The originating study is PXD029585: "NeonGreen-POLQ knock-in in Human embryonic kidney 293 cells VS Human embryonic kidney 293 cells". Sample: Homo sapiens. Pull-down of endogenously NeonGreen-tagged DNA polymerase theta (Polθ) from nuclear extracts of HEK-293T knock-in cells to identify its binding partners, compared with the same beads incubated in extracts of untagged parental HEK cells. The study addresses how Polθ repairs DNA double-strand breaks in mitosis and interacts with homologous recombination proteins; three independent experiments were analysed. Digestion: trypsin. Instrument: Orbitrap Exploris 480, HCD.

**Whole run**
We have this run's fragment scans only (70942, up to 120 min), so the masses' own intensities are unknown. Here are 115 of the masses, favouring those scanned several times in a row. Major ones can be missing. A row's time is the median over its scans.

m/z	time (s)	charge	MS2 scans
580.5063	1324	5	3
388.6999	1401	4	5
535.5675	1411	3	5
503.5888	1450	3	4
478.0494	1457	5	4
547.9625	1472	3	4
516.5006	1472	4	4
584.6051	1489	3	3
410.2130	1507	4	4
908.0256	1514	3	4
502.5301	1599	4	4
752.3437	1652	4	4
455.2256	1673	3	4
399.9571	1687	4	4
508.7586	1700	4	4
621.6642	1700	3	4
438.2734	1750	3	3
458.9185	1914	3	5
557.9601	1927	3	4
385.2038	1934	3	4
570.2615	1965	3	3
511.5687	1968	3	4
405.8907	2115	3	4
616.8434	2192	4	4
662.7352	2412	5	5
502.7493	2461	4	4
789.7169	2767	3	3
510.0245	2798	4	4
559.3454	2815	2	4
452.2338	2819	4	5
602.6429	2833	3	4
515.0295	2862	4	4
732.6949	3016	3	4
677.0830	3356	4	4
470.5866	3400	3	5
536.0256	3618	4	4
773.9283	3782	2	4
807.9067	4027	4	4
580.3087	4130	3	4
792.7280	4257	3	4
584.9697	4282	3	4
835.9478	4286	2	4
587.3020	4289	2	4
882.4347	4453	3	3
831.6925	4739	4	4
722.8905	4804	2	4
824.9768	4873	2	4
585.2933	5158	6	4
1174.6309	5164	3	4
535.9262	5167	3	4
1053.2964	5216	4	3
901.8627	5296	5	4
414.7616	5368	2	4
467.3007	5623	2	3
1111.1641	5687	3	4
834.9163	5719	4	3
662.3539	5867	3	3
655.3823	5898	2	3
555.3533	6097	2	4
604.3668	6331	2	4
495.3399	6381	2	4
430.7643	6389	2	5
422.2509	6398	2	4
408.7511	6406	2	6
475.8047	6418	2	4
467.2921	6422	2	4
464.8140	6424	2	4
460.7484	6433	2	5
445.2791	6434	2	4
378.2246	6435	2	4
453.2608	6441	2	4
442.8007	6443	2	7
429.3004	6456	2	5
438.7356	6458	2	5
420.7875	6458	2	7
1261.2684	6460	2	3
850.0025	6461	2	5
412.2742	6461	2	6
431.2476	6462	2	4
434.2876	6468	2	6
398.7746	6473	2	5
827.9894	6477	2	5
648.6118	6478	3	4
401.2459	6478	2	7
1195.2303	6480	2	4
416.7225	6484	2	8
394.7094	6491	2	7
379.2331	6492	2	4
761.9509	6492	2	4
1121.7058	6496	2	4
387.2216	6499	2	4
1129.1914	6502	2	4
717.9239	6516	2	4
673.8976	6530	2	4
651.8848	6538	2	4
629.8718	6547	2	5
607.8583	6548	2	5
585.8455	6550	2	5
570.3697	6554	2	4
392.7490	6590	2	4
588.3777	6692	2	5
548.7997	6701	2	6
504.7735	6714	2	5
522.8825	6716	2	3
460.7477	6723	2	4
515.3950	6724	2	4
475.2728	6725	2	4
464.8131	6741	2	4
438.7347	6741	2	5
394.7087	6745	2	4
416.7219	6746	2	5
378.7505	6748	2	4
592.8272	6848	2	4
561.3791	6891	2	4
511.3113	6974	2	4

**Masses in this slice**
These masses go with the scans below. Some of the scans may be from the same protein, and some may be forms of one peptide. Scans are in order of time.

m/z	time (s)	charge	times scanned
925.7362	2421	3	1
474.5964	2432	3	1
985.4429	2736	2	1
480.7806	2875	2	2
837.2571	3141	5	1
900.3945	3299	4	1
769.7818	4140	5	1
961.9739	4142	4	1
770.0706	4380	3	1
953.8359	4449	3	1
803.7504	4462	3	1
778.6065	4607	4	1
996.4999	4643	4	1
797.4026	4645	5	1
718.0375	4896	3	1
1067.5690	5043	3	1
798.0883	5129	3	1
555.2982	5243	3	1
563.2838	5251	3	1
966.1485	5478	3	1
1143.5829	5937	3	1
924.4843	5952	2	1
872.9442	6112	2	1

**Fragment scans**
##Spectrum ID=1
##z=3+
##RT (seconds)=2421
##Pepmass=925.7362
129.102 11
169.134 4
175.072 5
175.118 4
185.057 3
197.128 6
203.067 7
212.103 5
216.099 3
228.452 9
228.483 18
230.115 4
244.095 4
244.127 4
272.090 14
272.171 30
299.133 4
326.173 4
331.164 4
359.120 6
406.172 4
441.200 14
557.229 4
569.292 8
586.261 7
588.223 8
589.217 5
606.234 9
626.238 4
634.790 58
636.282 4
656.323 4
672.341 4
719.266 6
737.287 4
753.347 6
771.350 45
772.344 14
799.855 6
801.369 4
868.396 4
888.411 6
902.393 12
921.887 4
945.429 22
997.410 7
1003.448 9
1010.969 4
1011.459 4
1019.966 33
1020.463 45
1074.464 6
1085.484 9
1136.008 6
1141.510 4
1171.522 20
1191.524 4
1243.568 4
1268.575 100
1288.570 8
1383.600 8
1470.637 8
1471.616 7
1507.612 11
Ions assigned:
* 1268.58 = y12
* 634.79 = y12++
* 1020.46 = y19++ M+1
* 1019.97 = y19++
* 272.17 = y2
* 945.43 = y9
* 1171.52 = y11
* 441.20 = internal-PVED
* 272.09 = b3-H2O
* 1507.61 = b14
* 606.23 = b6
* 1085.48 = y20++
* 1470.64 = y14
* 569.29 = internal-PVEDK
* 588.22 = b6-H2O
* 1383.60 = y13
* 203.07 = b2
* 586.26 = y11++
* 359.12 = b4-H2O
* 1074.46 = y10
* 799.86 = y15++
* 888.41 = y8
* 197.13 = internal-PV
* 1136.01 = y21++
* 719.27 = b7-H2O
* 589.22 = b6-NH3
* 175.07 = a2
* 212.10 = internal-QT-H2O
* 737.29 = b7
* 656.32 = internal-PVEDKS
* 672.34 = y6
* 169.13 = internal-PV-CO
* 230.12 = internal-QT
* 1243.57 = y23++
* 1191.52 = y22-NH3++
* 244.13 = internal-DK
* 801.37 = y7
* 326.17 = internal-PVE
* 1010.97 = y19-H2O++
* 921.89 = y17++
* 1011.46 = y19-NH3++
* 175.12 = y1
* 331.16 = internal-DKS
* 216.10 = internal-SQ
* 185.06 = b2-H2O
Hits:
1. DSSSQTMPVEDKSDPPEGSEEAAEPR	99%
Source protein: Cip1-interacting zinc finger protein (CIZ1, Q9ULV3)

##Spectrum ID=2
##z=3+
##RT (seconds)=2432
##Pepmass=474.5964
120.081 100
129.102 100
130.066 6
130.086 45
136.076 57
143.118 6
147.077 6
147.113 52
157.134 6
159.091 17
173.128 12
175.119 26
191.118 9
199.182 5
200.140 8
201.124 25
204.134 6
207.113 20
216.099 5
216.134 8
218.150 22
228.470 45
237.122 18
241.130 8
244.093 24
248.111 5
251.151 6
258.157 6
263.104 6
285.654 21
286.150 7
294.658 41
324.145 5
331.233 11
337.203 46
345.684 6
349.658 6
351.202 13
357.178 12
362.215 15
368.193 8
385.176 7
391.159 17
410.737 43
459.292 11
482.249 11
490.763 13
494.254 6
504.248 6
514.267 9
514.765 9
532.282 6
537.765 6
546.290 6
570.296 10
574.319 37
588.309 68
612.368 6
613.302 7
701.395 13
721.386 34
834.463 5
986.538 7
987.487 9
Ions assigned:
* 120.08 = immonium F
* 129.10 = y1-H2O
* 588.31 = b5
* 147.11 = y1
* 130.09 = y1-NH3
* 294.66 = b5++
* 574.32 = y5
* 721.39 = y6
* 201.12 = y2-NH3
* 244.09 = internal-DQ
* 218.15 = y2
* 285.65 = b5-H2O++
* 391.16 = internal-FDQ
* 701.40 = b6
* 351.20 = b6++
* 357.18 = internal-DQL
* 482.25 = b8++
* 331.23 = y3
* 459.29 = y4
* 570.30 = b5-H2O
* 200.14 = y2-H2O
* 216.13 = internal-SK
* 241.13 = b2-NH3
* 286.15 = b5-NH3++
* 258.16 = b2
* 263.10 = internal-FD
* 537.77 = b9-NH3++
* 504.25 = internal-IFDQ
* 834.46 = y7
* 216.10 = internal-DQ-CO
Hits:
1. TRSKDIFDQLAK	99%
Source protein: DNA replication licensing factor MCM3 (MCM3, P25205)

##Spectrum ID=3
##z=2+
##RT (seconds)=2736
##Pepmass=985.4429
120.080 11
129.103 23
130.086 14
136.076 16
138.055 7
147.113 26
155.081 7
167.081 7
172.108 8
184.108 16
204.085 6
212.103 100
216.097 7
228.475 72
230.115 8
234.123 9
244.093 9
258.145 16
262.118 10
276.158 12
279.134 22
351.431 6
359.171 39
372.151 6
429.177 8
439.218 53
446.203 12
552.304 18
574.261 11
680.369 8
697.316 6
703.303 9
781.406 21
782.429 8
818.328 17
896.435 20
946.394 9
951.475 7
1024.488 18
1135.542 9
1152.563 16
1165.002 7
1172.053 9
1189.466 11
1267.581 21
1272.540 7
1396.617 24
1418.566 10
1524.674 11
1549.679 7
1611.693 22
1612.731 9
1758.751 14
Ions assigned:
* 212.10 = b2
* 439.22 = y3
* 359.17 = b3
* 147.11 = y1
* 1396.62 = y11
* 129.10 = y1-H2O
* 1611.69 = y13
* 781.41 = y6
* 1267.58 = y10
* 896.44 = y7
* 552.30 = y4
* 1024.49 = y8
* 818.33 = b7
* 136.08 = immonium Y
* 258.15 = y2-H2O
* 184.11 = a2
* 1152.56 = y9
* 1758.75 = y14
* 130.09 = y1-NH3
* 276.16 = y2
* 446.20 = b4
* 1524.67 = y12
* 1189.47 = b10
* 120.08 = immonium F
* 574.26 = b5
* 262.12 = internal-NF
* 1418.57 = b12
* 703.30 = b6
* 1135.54 = y9-NH3
* 244.09 = internal-DQ
* 946.39 = b8
* 234.12 = internal-NF-CO
* 680.37 = y5
* 429.18 = b4-NH3
* 230.12 = internal-TQ
* 216.10 = internal-SQ
* 372.15 = internal-DQQ
Hits:
1. PNFSQEDQQDTQIYEK	99%
Source protein: DNA replication licensing factor MCM3 (MCM3, P25205)

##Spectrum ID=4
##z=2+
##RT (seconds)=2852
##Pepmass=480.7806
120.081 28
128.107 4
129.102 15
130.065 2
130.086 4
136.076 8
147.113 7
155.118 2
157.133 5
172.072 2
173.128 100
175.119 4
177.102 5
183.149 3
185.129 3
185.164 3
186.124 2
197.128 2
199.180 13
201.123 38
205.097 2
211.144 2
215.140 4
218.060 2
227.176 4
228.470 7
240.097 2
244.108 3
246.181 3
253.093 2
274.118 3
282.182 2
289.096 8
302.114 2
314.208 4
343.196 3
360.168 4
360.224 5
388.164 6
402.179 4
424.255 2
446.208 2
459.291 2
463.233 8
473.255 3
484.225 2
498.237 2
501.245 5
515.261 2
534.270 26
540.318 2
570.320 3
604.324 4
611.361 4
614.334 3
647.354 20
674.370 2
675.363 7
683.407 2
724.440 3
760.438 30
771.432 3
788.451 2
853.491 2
Ions assigned:
* 173.13 = a2
* 201.12 = b2
* 760.44 = y7
* 534.27 = y5
* 647.35 = y6
* 129.10 = y1-H2O
* 199.18 = internal-LI-CO
* 463.23 = y4
* 289.10 = internal-ACN
* 147.11 = y1
* 388.16 = internal-ACNV
* 360.22 = y3
* 157.13 = internal-IA-CO
* 130.09 = y1-NH3
* 402.18 = internal-IACN
* 314.21 = b3
* 227.18 = internal-LI
* 185.13 = internal-IA
* 246.18 = y2
* 343.20 = y3-NH3
* 218.06 = internal-CN
* 446.21 = y4-NH3
Hits:
1. TVLIACNVK	99%
Source protein: DNA replication licensing factor MCM3 (MCM3, P25205)
Probable co-eluting peptide: KALEQLNGFELAGRPM(ox)K, 4+, precursor 480.26. Ions: b5 570.32, y5 604.32, y6 675.36, b6 683.41

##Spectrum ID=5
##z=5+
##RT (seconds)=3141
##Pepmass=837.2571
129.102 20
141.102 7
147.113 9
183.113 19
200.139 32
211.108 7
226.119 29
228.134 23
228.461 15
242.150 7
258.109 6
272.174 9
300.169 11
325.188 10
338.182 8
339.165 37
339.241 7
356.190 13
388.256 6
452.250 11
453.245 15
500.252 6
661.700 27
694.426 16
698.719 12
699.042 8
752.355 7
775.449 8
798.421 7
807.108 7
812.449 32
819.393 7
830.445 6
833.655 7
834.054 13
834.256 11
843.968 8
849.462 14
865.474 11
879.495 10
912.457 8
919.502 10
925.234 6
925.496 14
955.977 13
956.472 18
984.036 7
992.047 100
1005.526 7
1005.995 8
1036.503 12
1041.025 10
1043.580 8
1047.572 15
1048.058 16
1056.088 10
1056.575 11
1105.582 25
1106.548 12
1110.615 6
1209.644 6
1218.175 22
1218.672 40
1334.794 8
Ions assigned:
* 992.05 = y17++
* 1218.67 = y21++ M+1
* 339.17 = b3-NH3
* 200.14 = a2
* 812.45 = y21+++
* 226.12 = internal-QP
* 661.70 = y17+++
* 228.13 = b2
* 1218.18 = y21++
* 129.10 = y1-H2O
* 694.43 = internal-PLKQVQ
* 1047.57 = y18-NH3++
* 453.25 = internal-QVQP
* 356.19 = b3
* 1036.50 = b9-H2O
* 452.25 = b4-NH3
* 865.47 = b15-H2O++
* 325.19 = internal-VQP
* 1056.09 = y18++
* 879.50 = y15++
* 147.11 = y1
* 1334.79 = y11
* 775.45 = y13++
* 843.97 = y14++
* 338.18 = b3-H2O
* 1043.58 = y27+++
* 242.15 = internal-QL
* 833.66 = p-H2O^5
* 211.11 = b2-NH3
* 339.24 = internal-PLK
* 258.11 = internal-QE
* 388.26 = y3
* 1209.64 = y21-NH3++
Hits:
1. QVQLQQEAEPLKQVQPQVQPQAHSQPPRQVQLQLQK	90%
Source protein: Cip1-interacting zinc finger protein (CIZ1, Q9ULV3)

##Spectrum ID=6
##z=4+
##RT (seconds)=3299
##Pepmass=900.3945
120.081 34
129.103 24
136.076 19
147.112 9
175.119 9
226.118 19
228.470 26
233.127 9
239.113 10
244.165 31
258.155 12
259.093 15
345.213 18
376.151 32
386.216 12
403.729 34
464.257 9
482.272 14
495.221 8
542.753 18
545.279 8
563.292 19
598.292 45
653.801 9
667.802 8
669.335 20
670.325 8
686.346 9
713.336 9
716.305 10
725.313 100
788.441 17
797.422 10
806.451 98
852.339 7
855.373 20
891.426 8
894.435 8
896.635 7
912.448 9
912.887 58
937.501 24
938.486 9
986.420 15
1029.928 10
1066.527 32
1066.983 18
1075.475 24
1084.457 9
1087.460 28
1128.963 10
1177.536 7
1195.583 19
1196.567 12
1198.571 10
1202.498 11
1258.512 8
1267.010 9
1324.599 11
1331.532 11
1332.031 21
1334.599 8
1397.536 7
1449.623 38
Ions assigned:
* 725.31 = b13++
* 806.45 = y7
* 912.89 = b16++
* 598.29 = b5
* 1449.62 = b13
* 120.08 = immonium F
* 403.73 = y7++
* 376.15 = internal-YDP
* 1066.53 = y9
* 244.17 = y2
* 1087.46 = b19++
* 129.10 = y1-H2O
* 1075.48 = y18++
* 937.50 = y8
* 1332.03 = b23++ M+1
* 669.34 = b6
* 855.37 = b15++
* 226.12 = internal-QP
* 1195.58 = y10
* 136.08 = immonium Y
* 563.29 = internal-PQVHT
* 345.21 = y3
* 542.75 = b10++
* 788.44 = y7-H2O
* 986.42 = b17++
* 259.09 = internal-EE
* 482.27 = y4
* 386.22 = b3
* 258.16 = b2
* 1202.50 = b21++
* 1324.60 = y11
* 1331.53 = b23++
* 1128.96 = b20-H2O++
* 716.31 = b13-H2O++
* 239.11 = internal-HT
* 797.42 = b7
* 1029.93 = b18++
* 1267.01 = b22++
* 233.13 = y4-NH3++
* 464.26 = y4-H2O
* 147.11 = y1
* 713.34 = y12++
* 653.80 = y11-H2O++
* 912.45 = b8
* 1258.51 = b22-NH3++
* 667.80 = b12++
* 1334.60 = b12
* 894.44 = b8-H2O
Hits:
1. TRQPDAKDGDSYDPYDFSDTEEEMPQVHTPK	99%
Source protein: DNA replication licensing factor MCM3 (MCM3, P25205)

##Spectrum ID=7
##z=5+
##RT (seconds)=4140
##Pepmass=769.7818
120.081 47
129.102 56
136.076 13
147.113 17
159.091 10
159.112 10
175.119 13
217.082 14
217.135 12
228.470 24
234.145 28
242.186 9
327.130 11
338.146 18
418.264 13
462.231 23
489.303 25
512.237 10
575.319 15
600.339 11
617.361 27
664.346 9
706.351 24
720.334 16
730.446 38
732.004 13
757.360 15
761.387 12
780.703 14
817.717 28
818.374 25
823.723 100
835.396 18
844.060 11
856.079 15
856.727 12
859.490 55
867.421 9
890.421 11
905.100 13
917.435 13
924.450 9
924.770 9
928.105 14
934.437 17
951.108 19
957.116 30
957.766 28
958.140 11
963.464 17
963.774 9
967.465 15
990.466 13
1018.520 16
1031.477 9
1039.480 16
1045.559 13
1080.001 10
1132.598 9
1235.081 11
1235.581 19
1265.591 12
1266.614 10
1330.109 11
Ions assigned:
* 823.72 = b22+++
* 129.10 = y1-H2O
* 859.49 = y8
* 120.08 = immonium F
* 730.45 = y7
* 234.15 = y2
* 617.36 = y6
* 489.30 = y5
* 1235.58 = b22++ M+1
* 338.15 = b3
* 147.11 = y1
* 720.33 = b7-NH3
* 1039.48 = b10
* 856.08 = b23+++
* 780.70 = b21+++
* 905.10 = b24+++
* 418.26 = y4
* 1235.08 = b22++
* 600.34 = y6-NH3
Hits:
1. EAHAQSIGMNRLTESINRDSEEPFSSVEIQAALSK	90%
Source protein: DNA replication licensing factor MCM3 (MCM3, P25205)

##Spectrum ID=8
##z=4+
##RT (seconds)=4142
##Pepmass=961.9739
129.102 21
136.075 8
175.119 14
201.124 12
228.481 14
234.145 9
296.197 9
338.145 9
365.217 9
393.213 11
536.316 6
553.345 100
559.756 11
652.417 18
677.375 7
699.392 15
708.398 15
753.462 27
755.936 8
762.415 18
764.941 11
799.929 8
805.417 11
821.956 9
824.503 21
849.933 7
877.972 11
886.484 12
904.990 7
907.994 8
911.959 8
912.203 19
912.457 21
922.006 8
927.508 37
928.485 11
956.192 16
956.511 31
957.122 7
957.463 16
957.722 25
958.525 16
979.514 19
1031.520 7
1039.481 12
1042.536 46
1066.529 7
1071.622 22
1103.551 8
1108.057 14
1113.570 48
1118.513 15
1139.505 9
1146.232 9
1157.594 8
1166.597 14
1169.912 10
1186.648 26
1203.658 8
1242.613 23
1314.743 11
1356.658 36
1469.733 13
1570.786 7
Ions assigned:
* 957.72 = p-NH3++++
* 912.46 = y33++++ M+2
* 129.10 = y1-H2O
* 912.20 = y33++++ M+1
* 957.46 = p-H2O++++
* 201.12 = y4-NH3++
* 1169.91 = y32+++
* 338.15 = b3
* 234.15 = y2
* 1146.23 = y31+++
* 911.96 = y33++++
* 1103.55 = y30+++
Hits:
1. EAHAQSIGMNRLTESINRDSEEPFSSVEIQAALSK	60%
2. other	40%
Source protein: DNA replication licensing factor MCM3 (MCM3, P25205), if the peptide is right
Probable co-eluting peptide: VTLEYRPVIDKTLNEADCATVPPAIR, 3+, precursor 962.18. Ions: y1 175.12, y5 553.35, y6 652.42, y7 753.46, b6 762.42, y8 824.50, y9 927.51, y10 1042.54, b9 1071.62, y11 1113.57, b10 1186.65, y12 1242.61, b11 1314.74, y13 1356.66, y14 1469.73, y15 1570.79

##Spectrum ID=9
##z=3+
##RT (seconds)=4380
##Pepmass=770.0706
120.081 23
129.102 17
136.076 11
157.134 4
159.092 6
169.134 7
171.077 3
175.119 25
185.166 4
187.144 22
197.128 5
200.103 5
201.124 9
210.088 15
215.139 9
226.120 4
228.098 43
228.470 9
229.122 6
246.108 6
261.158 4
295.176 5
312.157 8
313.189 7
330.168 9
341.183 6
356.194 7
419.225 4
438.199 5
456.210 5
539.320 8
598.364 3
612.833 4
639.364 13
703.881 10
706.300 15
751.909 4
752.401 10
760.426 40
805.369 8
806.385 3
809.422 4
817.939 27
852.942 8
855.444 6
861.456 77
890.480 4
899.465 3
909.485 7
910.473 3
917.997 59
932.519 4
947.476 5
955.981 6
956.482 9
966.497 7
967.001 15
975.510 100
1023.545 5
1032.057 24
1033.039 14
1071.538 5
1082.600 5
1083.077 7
Ions assigned:
* 975.51 = y16++
* 861.46 = y14++
* 918.00 = y15++
* 228.10 = b3-H2O
* 760.43 = y12++
* 817.94 = y13++
* 175.12 = y1
* 1032.06 = y17++
* 120.08 = immonium F
* 187.14 = internal-TL-CO
* 967.00 = y16-NH3++
* 639.36 = y10++
* 703.88 = y11++
* 215.14 = internal-TL
* 330.17 = internal-TLD
* 201.12 = internal-LS
* 852.94 = y14-NH3++
* 312.16 = internal-TLD-H2O
* 539.32 = y8++
* 909.49 = y15-NH3++
* 966.50 = y16-H2O++
* 341.18 = b4-H2O
* 246.11 = b3
* 456.21 = b5-H2O
* 1023.55 = y17-NH3++
* 197.13 = internal-TL-H2O
* 809.42 = y13-NH3++
* 932.52 = y7-NH3
* 751.91 = y12-NH3++
Hits:
1. GSTLDLSDLEAEKLVMFQRR	99%
Source protein: Stearoyl-CoA desaturase (SCD, O00767)

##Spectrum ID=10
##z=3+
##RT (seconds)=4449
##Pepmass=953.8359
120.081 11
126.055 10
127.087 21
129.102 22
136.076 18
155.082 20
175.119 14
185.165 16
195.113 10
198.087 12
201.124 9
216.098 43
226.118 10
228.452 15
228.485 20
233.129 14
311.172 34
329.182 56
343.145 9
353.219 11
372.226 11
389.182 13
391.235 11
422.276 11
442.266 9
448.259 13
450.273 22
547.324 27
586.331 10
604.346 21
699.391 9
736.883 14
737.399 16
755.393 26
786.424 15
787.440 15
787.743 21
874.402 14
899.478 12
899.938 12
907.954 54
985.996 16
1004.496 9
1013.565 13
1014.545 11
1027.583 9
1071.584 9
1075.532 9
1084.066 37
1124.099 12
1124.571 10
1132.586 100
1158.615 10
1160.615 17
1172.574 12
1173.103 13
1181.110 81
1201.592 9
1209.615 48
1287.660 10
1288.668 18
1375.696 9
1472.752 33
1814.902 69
Ions assigned:
* 1132.59 = y21++
* 1181.11 = y22++
* 1814.90 = y16
* 329.18 = b3
* 907.95 = y16++
* 1209.62 = y23++
* 216.10 = b2
* 1084.07 = y20++
* 311.17 = b3-H2O
* 1472.75 = y13
* 547.32 = internal-PPPVGV
* 129.10 = y1-H2O
* 450.27 = internal-PPVGV
* 127.09 = internal-GP-CO
* 155.08 = internal-GP
* 1288.67 = y11
* 1160.62 = y10
* 986.00 = y18++
* 786.42 = y7
* 736.88 = y13++
* 448.26 = internal-PPPVG
* 198.09 = b2-H2O
* 372.23 = y3
* 120.08 = immonium F
* 353.22 = internal-PVGV
* 391.24 = internal-PPPV
* 226.12 = internal-PQ
* 195.11 = internal-PP
* 343.15 = internal-PMN
* 699.39 = y6
* 1075.53 = y20-NH3++
* 442.27 = b4
* 1375.70 = y12
* 1027.58 = b11-H2O
* 201.12 = internal-SL
Hits:
1. QSLLGPPPVGVPMNPSQFNLSGRNPQK	98%
Source protein: Cip1-interacting zinc finger protein (CIZ1, Q9ULV3)

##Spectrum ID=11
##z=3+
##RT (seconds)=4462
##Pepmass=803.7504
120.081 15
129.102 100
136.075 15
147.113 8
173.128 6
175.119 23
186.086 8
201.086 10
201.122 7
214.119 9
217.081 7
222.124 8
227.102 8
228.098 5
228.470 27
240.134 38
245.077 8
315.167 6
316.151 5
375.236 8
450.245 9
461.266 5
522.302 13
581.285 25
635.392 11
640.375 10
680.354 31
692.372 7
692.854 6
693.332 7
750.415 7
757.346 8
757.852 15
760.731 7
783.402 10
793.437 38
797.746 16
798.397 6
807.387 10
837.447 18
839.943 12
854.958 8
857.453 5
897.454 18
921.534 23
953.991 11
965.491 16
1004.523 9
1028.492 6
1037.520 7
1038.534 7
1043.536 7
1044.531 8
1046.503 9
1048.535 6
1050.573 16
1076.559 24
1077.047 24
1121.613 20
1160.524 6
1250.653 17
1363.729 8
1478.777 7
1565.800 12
Ions assigned:
* 793.44 = y6
* 240.13 = b2-H2O
* 680.35 = y5
* 581.29 = y4
* 1076.56 = y19++
* 175.12 = y1
* 921.53 = y7
* 1121.61 = y9
* 897.45 = y15++
* 1250.65 = y10
* 797.75 = p-H2O+++
* 1050.57 = y8
* 120.08 = immonium F
* 839.94 = y14++
* 1565.80 = y13
* 953.99 = y16++
* 201.09 = internal-EA
* 783.40 = y13++
* 1004.52 = y17++
* 1046.50 = b10
* 450.25 = y3
* 1363.73 = y11
* 760.73 = y20+++
* 201.12 = internal-LS
* 1478.78 = y12
* 173.13 = internal-LS-CO
* 1028.49 = b10-H2O
* 315.17 = b3
* 461.27 = y7++
* 316.15 = internal-DLS
Hits:
1. EKGSTLDLSDLEAEKLVMFQR	99%
Source protein: Stearoyl-CoA desaturase (SCD, O00767)
Probable co-eluting peptide: KALVLDCHYPEDEVGQEDEAESDIFSIR, 4+, precursor 802.63. Ions: y3 375.24, y4 522.30, y6 750.42, y7 837.45, y9 1037.52, b9 1043.54

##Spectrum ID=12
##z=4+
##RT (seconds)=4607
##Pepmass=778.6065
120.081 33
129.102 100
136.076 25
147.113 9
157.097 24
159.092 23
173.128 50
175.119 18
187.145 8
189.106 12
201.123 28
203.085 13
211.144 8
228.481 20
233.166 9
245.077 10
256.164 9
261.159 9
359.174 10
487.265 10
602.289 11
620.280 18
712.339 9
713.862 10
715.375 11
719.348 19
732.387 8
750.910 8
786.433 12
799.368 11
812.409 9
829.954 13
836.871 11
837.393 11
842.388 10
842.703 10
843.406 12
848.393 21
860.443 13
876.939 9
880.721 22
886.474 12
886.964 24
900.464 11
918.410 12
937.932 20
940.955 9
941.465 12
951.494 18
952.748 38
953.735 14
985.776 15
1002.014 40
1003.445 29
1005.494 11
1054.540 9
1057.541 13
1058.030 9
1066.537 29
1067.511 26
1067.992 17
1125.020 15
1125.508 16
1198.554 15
Ions assigned:
* 129.10 = a2
* 952.75 = y24+++
* 120.08 = immonium F
* 1003.45 = y17++
* 157.10 = b2
* 880.72 = y22+++
* 848.39 = y7
* 937.93 = y16++
* 719.35 = y6
* 175.12 = y1
* 620.28 = y5
* 1125.02 = y19++
* 985.78 = y25+++
* 1198.55 = y20++
* 203.09 = internal-VC
* 918.41 = y23+++
* 799.37 = y20+++
* 842.39 = y21+++
* 359.17 = b4
* 713.86 = y12++
* 245.08 = internal-DE
* 256.16 = b3
Hits:
1. GVVCIDEFDKMSDMDRTAIHEVMEQGR	99%
Source protein: DNA replication licensing factor MCM3 (MCM3, P25205)

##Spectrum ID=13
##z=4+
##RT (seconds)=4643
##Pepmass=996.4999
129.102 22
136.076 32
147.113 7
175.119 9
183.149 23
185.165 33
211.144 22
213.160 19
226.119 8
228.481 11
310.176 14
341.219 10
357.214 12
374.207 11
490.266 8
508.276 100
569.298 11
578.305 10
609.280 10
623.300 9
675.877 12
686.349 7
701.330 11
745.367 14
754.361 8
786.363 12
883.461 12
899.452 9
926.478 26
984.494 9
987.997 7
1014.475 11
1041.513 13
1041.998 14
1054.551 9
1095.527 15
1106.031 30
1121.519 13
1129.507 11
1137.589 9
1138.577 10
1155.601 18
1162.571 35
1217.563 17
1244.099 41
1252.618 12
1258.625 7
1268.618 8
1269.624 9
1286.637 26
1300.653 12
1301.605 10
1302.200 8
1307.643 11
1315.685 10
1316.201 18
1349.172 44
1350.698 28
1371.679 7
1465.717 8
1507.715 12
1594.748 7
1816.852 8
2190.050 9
Ions assigned:
* 508.28 = y4
* 1349.17 = y22++
* 1244.10 = y20++
* 1162.57 = y19++
* 185.17 = a2
* 136.08 = immonium Y
* 1106.03 = y18++
* 1286.64 = b12
* 926.48 = y15++
* 183.15 = internal-PL-CO
* 129.10 = y1-H2O
* 211.14 = internal-PL
* 213.16 = b2
* 1155.60 = b11
* 310.18 = y2
* 1041.51 = y17++
* 357.21 = internal-DKL
* 1300.65 = y21++
* 786.36 = y6
* 1014.48 = y8
* 569.30 = b6
* 374.21 = internal-PLY
* 1129.51 = y9
* 578.31 = b11++
* 1138.58 = b11-NH3
* 341.22 = b3
* 1269.62 = b12-NH3
* 899.45 = y7
* 1137.59 = b11-H2O
* 623.30 = y5
* 1054.55 = b10
* 490.27 = y4-H2O
* 1268.62 = b12-H2O
* 147.11 = y1
Hits:
1. VLQNGGDKLETMPLYLEDDIRPDIKDDIYDPTYK	99%
Source protein: Stearoyl-CoA desaturase (SCD, O00767)

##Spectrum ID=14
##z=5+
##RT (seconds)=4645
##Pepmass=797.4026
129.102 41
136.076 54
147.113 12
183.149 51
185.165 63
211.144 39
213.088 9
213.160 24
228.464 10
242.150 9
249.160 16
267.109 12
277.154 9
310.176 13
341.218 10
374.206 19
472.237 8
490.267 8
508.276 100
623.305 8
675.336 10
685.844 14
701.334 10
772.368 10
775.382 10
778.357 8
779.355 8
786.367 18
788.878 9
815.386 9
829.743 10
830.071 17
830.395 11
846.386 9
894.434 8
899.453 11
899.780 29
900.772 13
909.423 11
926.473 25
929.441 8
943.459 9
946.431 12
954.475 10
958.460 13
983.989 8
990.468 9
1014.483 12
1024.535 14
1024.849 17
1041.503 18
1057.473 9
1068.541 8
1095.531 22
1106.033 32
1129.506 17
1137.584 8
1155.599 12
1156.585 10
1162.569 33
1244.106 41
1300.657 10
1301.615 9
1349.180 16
Same neutral mass as scan 13, at another charge and at about the same time. Shared peaks include that scan's y9, y15++, y17++, y18++, y19++, y20++, y21++ and y22++.
Ions assigned:
* 508.28 = y4
* 185.17 = a2
* 136.08 = immonium Y
* 183.15 = internal-PL-CO
* 129.10 = y1-H2O
* 1244.11 = y20++
* 211.14 = internal-PL
* 1162.57 = y19++
* 1106.03 = y18++
* 899.78 = y22+++
* 926.47 = y15++
* 213.16 = b2
* 374.21 = internal-PLY
* 786.37 = y6
* 1041.50 = y17++
* 1129.51 = y9
* 830.07 = y20+++ M+1
* 249.16 = internal-LY-CO
* 1349.18 = y22++
* 685.84 = y11++
* 310.18 = y2
* 1155.60 = b11
* 147.11 = y1
* 1014.48 = y8
* 899.45 = y7
* 341.22 = b3
* 775.38 = y19+++
* 1300.66 = y21++
* 829.74 = y20+++
* 943.46 = y23+++
* 277.15 = internal-LY
* 242.15 = internal-LQ
* 213.09 = internal-PD
* 623.31 = y5
* 472.24 = internal-DIKD
* 983.99 = y16++
* 490.27 = y4-H2O
* 1137.58 = b11-H2O
Hits:
1. VLQNGGDKLETMPLYLEDDIRPDIKDDIYDPTYK	90%
Source protein: Stearoyl-CoA desaturase (SCD, O00767)

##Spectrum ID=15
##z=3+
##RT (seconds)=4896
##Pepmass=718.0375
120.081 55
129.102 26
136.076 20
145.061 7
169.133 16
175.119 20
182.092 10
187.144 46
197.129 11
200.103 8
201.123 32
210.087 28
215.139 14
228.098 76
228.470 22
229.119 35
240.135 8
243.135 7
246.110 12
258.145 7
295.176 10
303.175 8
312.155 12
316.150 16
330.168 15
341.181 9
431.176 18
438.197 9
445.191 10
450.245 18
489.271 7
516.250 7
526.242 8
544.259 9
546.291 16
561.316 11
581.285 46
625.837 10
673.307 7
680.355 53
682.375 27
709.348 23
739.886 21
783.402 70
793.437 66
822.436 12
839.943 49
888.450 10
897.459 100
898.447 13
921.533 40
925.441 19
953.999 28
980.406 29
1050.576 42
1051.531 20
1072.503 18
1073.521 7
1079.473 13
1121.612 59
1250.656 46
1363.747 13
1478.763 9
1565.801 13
Compared with scan 9, this peptide measures about 156.10 Da lighter. Shared peaks include scan 9's b3 and y1. Shifted by that mass, divided by the ion's charge: scan 9's y10++ to 561.32 (y9++ here), y11++ to 625.84 (y10++ here), y12++ to 682.38 (y11++ here), y13++ to 739.89 (y12++ here), y14++ to 783.40 (y13++ here).
Ions assigned:
* 897.46 = y15++
* 228.10 = b3-H2O
* 783.40 = y13++
* 793.44 = y6
* 1121.61 = y9
* 120.08 = immonium F
* 680.36 = y5
* 839.94 = y14++
* 581.29 = y4
* 187.14 = internal-TL-CO
* 1250.66 = y10
* 1050.58 = y8
* 921.53 = y7
* 229.12 = internal-LD
* 201.12 = internal-LS
* 954.00 = y16++
* 682.38 = y11++
* 739.89 = y12++
* 175.12 = y1
* 431.18 = internal-DLSD
* 450.25 = y3
* 316.15 = internal-DLS
* 330.17 = internal-TLD
* 215.14 = internal-TL
* 1565.80 = y13
* 1363.75 = y11
* 246.11 = b3
* 312.16 = internal-TLD-H2O
* 197.13 = internal-TL-H2O
* 561.32 = y9++
* 888.45 = y15-H2O++
* 445.19 = internal-SDLE
* 625.84 = y10++
* 1478.76 = y12
* 341.18 = b4-H2O
* 240.14 = internal-EK-H2O
* 303.18 = y2
* 243.14 = internal-LE
* 145.06 = b2
* 258.15 = internal-EK
Hits:
1. GSTLDLSDLEAEKLVMFQR	99%
Source protein: Stearoyl-CoA desaturase (SCD, O00767)
Probable co-eluting peptide: MNCDRVFNVFCLYGNVEK, 3+, precursor 717.67. Ions: y5 546.29, y6 709.35, y7 822.44, y8 925.44, b8 980.41, b9 1079.47

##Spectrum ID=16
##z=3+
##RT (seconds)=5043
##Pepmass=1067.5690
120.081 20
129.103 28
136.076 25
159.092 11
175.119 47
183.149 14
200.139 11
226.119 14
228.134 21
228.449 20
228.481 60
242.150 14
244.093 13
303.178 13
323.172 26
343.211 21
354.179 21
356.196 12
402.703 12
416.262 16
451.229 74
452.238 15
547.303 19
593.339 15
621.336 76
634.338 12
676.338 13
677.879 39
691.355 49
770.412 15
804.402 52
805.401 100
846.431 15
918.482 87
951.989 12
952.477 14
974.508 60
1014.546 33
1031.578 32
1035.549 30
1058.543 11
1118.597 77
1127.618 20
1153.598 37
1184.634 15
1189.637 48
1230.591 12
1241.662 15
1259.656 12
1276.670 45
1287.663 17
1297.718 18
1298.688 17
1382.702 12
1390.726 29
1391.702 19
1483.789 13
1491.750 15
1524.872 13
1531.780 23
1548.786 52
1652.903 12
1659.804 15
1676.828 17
Ions assigned:
* 805.40 = y7
* 918.48 = y8
* 1118.60 = y10
* 621.34 = b6
* 451.23 = y8-NH3++
* 974.51 = b9
* 1548.79 = y15
* 691.36 = y6
* 1189.64 = y11
* 175.12 = y1
* 1276.67 = y12
* 1014.55 = y9-NH3
* 1031.58 = y9
* 1390.73 = y13
* 323.17 = internal-PPQ
* 1531.78 = y15-NH3
* 354.18 = internal-PQQ
* 228.13 = internal-LN
* 547.30 = y4
* 1297.72 = b12
* 1676.83 = y16
* 416.26 = y3
* 1184.63 = b11
* 1491.75 = y14
* 593.34 = a6
* 1659.80 = y16-NH3
* 242.15 = internal-LQ
* 226.12 = internal-PQ
* 952.48 = y18++
* 1524.87 = b14
* 676.34 = internal-PPQQPQ
* 303.18 = y2
* 634.34 = y5
* 1259.66 = y12-NH3
* 1652.90 = b15
* 356.20 = internal-NLQ
* 200.14 = internal-LN-CO
Hits:
1. GLPPQQPQQPLLNLQGTNSASLLNGSMLQR	99%
Source protein: Cip1-interacting zinc finger protein (CIZ1, Q9ULV3)

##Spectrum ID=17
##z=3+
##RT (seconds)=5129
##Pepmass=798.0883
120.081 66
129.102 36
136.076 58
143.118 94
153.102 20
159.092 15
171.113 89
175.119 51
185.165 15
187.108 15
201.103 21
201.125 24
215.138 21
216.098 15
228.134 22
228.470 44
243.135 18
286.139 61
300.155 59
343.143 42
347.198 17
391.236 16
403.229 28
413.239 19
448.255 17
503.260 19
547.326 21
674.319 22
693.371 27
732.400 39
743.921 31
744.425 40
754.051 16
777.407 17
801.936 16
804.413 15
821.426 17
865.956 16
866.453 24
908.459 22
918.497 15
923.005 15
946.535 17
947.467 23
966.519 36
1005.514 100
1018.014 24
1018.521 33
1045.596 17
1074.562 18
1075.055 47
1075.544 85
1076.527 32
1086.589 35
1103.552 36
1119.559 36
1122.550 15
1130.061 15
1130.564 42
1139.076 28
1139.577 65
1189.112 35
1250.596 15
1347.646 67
Against scan 10, the neutral mass is about 467.24 Da lighter. Shared peaks include that scan's b2. Shifted by that mass, divided by the ion's charge: scan 10's y10 to 693.37 (y6 here), y11 to 821.43 (y7 here), y12 to 908.46 (y8 here), y13 to 1005.51 (y9 here), y13++ to 503.26 (y9++ here).
Ions assigned:
* 1005.51 = y9
* 1347.65 = y12
* 120.08 = immonium F
* 175.12 = y1
* 343.14 = internal-PMN
* 1119.56 = y10
* 693.37 = y6
* 908.46 = y8
* 547.33 = internal-PPPVGV
* 503.26 = y9++
* 821.43 = y7
* 1045.60 = b11
* 946.54 = b10
* 448.26 = internal-PPPVG
* 391.24 = internal-PPPV
* 216.10 = b2
* 1250.60 = y11
Hits:
1. QSLLGPPPVGVPMNPSQFNLSGR	90%
Source protein: Cip1-interacting zinc finger protein (CIZ1, Q9ULV3)

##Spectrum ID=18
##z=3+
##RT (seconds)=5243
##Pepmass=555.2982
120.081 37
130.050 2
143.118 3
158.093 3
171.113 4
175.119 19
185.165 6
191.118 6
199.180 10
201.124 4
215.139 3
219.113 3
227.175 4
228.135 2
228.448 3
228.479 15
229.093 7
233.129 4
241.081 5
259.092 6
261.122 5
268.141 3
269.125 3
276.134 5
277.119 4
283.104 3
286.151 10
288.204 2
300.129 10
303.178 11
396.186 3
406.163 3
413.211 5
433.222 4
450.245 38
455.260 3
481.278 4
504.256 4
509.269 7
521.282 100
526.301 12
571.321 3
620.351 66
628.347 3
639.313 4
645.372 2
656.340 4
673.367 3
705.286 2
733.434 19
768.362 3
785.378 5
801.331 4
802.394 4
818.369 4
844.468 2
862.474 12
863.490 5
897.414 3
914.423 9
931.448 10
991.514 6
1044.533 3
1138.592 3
Ions assigned:
* 521.28 = y4
* 620.35 = y5
* 450.25 = y3
* 120.08 = immonium F
* 733.43 = y6
* 175.12 = y1
* 526.30 = b5
* 862.47 = y7
* 303.18 = y2
* 300.13 = internal-NNA
* 199.18 = a2
* 286.15 = y2-NH3
* 931.45 = b8
* 914.42 = b8-NH3
* 229.09 = internal-NN
* 509.27 = b5-NH3
* 259.09 = internal-EE
* 991.51 = y8
* 191.12 = internal-AF-CO
* 785.38 = b7-NH3
* 241.08 = internal-EE-H2O
* 276.13 = internal-FQ
* 413.21 = internal-LNNA
* 433.22 = y3-NH3
* 171.11 = internal-VA
* 656.34 = b6-NH3
* 227.18 = b2
* 277.12 = internal-FE
* 504.26 = y4-NH3
* 219.11 = internal-AF
* 673.37 = b6
* 455.26 = b4
* 406.16 = internal-FEE
* 143.12 = internal-VA-CO
* 158.09 = y1-NH3
* 1138.59 = y9
* 1044.53 = b9
* 228.14 = internal-LN
* 645.37 = a6
* 844.47 = y7-H2O
Hits:
1. LLNNAFEELVAFQR	99%
Source protein: DNA replication licensing factor MCM3 (MCM3, P25205)

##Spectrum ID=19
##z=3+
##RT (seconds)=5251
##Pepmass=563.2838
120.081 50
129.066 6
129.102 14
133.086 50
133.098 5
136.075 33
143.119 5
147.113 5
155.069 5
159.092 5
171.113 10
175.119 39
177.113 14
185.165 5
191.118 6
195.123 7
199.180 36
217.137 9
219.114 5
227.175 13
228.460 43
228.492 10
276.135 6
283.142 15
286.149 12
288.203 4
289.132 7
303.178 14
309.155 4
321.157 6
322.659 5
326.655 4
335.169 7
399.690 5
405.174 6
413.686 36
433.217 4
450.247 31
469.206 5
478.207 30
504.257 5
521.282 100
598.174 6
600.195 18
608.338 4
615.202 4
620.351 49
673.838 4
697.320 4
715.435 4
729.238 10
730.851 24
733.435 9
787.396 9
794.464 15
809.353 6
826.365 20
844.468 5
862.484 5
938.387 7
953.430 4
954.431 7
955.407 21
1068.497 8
Relative to scan 18, this peptide measures about 23.96 Da heavier. The peaks in common include scan 18's b2, y1, y2, y3, y4, y5, y6 and y7. Moved by the same mass: that scan's b8 to 955.41, b9 to 1068.50.
Ions assigned:
* 521.28 = y4
* 120.08 = immonium F
* 620.35 = y5
* 175.12 = y1
* 199.18 = a2
* 450.25 = y3
* 955.41 = b8
* 826.37 = b7
* 303.18 = y2
* 227.18 = b2
* 286.15 = y2-NH3
* 171.11 = internal-VA
* 733.44 = y6
* 1068.50 = b9
* 938.39 = b8-NH3
* 191.12 = internal-AF-CO
* 276.14 = internal-FQ
* 844.47 = y7-H2O
* 504.26 = y4-NH3
* 862.48 = y7
* 143.12 = internal-VA-CO
* 219.11 = internal-AF
* 433.22 = y3-NH3
Hits:
1. LLNNAFEELVAFQR and an aluminium ion in place of three protons (+23.958 Da), position not fixed by the fragments	90%
Source protein: DNA replication licensing factor MCM3 (MCM3, P25205)

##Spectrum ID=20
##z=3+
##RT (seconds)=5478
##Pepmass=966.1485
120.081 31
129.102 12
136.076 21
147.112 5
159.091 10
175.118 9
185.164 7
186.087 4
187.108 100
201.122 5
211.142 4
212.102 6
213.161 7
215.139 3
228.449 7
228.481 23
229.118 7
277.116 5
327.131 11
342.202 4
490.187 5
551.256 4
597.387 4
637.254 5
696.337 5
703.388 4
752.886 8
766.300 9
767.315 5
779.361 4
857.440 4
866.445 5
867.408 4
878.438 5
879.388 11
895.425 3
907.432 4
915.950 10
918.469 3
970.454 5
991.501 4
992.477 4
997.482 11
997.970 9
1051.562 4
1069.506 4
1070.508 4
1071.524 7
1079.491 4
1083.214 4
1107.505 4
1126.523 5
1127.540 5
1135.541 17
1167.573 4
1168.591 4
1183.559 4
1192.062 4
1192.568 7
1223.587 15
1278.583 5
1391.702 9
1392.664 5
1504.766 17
Ions assigned:
* 187.11 = y2
* 120.08 = immonium F
* 136.08 = immonium Y
* 1504.77 = b13
* 1135.54 = b19++
* 327.13 = internal-PND
* 997.48 = b17++
* 915.95 = b16++
* 1391.70 = b12
* 766.30 = internal-PNDYFE
* 752.89 = b13++
* 1192.57 = b20++ M+1
* 185.16 = internal-VI-CO
* 213.16 = internal-VI
* 229.12 = internal-VE
* 212.10 = internal-PN
* 1126.52 = b19-H2O++
* 696.34 = b12++
* 201.12 = internal-VE-CO
* 1392.66 = y12
* 277.12 = internal-FE
* 1278.58 = b11
* 1192.06 = b20++
* 907.43 = b16-NH3++
* 1183.56 = b20-NH3++
* 342.20 = internal-EIV
* 211.14 = internal-LP
Hits:
1. EKDDVSERGYVILPNDYFEIVEVPA	90%
Source protein: THAP domain-containing protein 1 (THAP1, Q9NVV9)

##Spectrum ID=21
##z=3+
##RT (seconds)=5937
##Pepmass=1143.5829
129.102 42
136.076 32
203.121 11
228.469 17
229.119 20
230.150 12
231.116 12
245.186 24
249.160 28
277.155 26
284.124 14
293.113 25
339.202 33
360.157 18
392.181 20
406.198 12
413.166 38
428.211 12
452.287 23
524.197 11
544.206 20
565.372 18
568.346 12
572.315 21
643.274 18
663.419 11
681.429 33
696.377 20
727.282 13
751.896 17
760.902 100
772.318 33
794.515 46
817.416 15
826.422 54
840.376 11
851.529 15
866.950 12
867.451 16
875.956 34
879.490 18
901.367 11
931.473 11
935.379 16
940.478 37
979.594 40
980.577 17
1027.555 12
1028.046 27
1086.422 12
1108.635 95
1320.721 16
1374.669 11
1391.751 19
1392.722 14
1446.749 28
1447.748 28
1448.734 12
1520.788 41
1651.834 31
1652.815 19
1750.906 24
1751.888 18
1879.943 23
Ions assigned: nothing assigned
Hits: no peptide assigned

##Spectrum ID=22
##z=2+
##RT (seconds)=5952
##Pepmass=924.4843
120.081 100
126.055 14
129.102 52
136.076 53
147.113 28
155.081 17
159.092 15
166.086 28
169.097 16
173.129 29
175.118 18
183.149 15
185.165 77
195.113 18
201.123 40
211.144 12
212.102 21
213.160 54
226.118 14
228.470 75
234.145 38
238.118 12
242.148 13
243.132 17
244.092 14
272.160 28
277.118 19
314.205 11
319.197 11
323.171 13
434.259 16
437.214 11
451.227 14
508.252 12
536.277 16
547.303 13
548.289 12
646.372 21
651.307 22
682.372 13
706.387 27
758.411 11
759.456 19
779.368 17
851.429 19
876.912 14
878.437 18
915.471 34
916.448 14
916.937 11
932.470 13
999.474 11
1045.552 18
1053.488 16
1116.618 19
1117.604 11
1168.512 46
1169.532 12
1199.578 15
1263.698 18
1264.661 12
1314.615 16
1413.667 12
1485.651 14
Ions assigned:
* 120.08 = immonium F
* 185.17 = a2
* 213.16 = b2
* 129.10 = y1-H2O
* 915.47 = p-H2O++
* 147.11 = y1
* 646.37 = y6
* 759.46 = y7
* 1116.62 = y10
* 1263.70 = y11
* 547.30 = y5
* 314.21 = a3
* 319.20 = y3
Hits:
1. VLEDQFDEIIVDIATK	99%
Source protein: Kinetochore-associated protein NSL1 homolog (NSL1, Q96IY1)

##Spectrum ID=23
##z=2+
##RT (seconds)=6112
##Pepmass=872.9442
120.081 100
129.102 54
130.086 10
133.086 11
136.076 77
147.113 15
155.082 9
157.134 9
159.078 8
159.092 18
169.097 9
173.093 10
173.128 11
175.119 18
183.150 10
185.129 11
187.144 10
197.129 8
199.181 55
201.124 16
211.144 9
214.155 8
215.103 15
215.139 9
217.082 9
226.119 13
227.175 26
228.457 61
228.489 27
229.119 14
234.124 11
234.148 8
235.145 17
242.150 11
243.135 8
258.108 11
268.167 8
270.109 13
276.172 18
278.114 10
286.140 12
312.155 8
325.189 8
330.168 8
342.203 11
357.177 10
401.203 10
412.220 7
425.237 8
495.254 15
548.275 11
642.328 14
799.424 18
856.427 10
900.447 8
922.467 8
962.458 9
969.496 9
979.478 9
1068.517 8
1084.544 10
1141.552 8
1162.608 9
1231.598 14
Ions assigned:
* 120.08 = immonium F
* 199.18 = a2
* 227.18 = b2
* 495.25 = y4
* 642.33 = y5
* 1231.60 = y10
* 342.20 = b3
* 401.20 = internal-LDTA
* 856.43 = y7
* 1084.54 = y9
* 969.50 = y8
* 425.24 = b4-H2O
* 330.17 = internal-LDT
* 312.16 = internal-LDT-H2O
Hits:
1. LLDTAFDLDVFKNFS	99%
Source protein: 2-oxoglutarate dehydrogenase complex component E1 (OGDH, Q02218)

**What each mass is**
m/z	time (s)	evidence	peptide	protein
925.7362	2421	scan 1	DSSSQTMPVEDKSDPPEGSEEAAEPR	CIZ1
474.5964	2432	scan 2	TRSKDIFDQLAK	MCM3
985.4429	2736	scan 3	PNFSQEDQQDTQIYEK	MCM3
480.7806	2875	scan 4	TVLIACNVK	MCM3
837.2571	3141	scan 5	QVQLQQEAEPLKQVQPQVQPQAHSQPPRQVQLQLQK	CIZ1
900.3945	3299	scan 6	TRQPDAKDGDSYDPYDFSDTEEEMPQVHTPK	MCM3
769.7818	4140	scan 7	EAHAQSIGMNRLTESINRDSEEPFSSVEIQAALSK	MCM3
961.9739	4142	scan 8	EAHAQSIGMNRLTESINRDSEEPFSSVEIQAALSK (uncertain)	MCM3, if the peptide is right
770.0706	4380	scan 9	GSTLDLSDLEAEKLVMFQRR	SCD
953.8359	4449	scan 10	QSLLGPPPVGVPMNPSQFNLSGRNPQK	CIZ1
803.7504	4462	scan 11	EKGSTLDLSDLEAEKLVMFQR	SCD
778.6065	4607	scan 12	GVVCIDEFDKMSDMDRTAIHEVMEQGR	MCM3
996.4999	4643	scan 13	VLQNGGDKLETMPLYLEDDIRPDIKDDIYDPTYK	SCD
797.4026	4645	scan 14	VLQNGGDKLETMPLYLEDDIRPDIKDDIYDPTYK	SCD
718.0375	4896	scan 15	GSTLDLSDLEAEKLVMFQR	SCD
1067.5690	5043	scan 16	GLPPQQPQQPLLNLQGTNSASLLNGSMLQR	CIZ1
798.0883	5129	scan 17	QSLLGPPPVGVPMNPSQFNLSGR	CIZ1
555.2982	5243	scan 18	LLNNAFEELVAFQR	MCM3
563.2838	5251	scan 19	LLNNAFEELVAFQR plus an aluminium ion in place of three protons (+23.958 Da), site not determined	MCM3
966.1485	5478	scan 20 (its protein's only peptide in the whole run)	EKDDVSERGYVILPNDYFEIVEVPA	THAP1 (rests on one peptide)
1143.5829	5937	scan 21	unassigned	-
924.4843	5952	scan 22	VLEDQFDEIIVDIATK	NSL1
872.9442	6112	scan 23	LLDTAFDLDVFKNFS	OGDH

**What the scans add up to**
- Scans 1, 5, 10, 16 and 17: 5 peptides of Cip1-interacting zinc finger protein (CIZ1, Q9ULV3). These scans cover residues 58-87, 157-183, 197-222 and 390-425 of its 898 residues.
- Scans 2, 3, 4, 6, 7, 12, 18 and 19: 7 peptides of DNA replication licensing factor MCM3 (MCM3, P25205). These scans cover residues 65-78, 258-266, 290-301, 404-430, 532-547, 694-724 and 757-791 of its 808 residues. Scan 8 may belong here too.
- Scans 9, 11, 13, 14 and 15: 4 peptides of Stearoyl-CoA desaturase (SCD, O00767). These scans cover residues 27-60 and 195-216 of its 359 residues.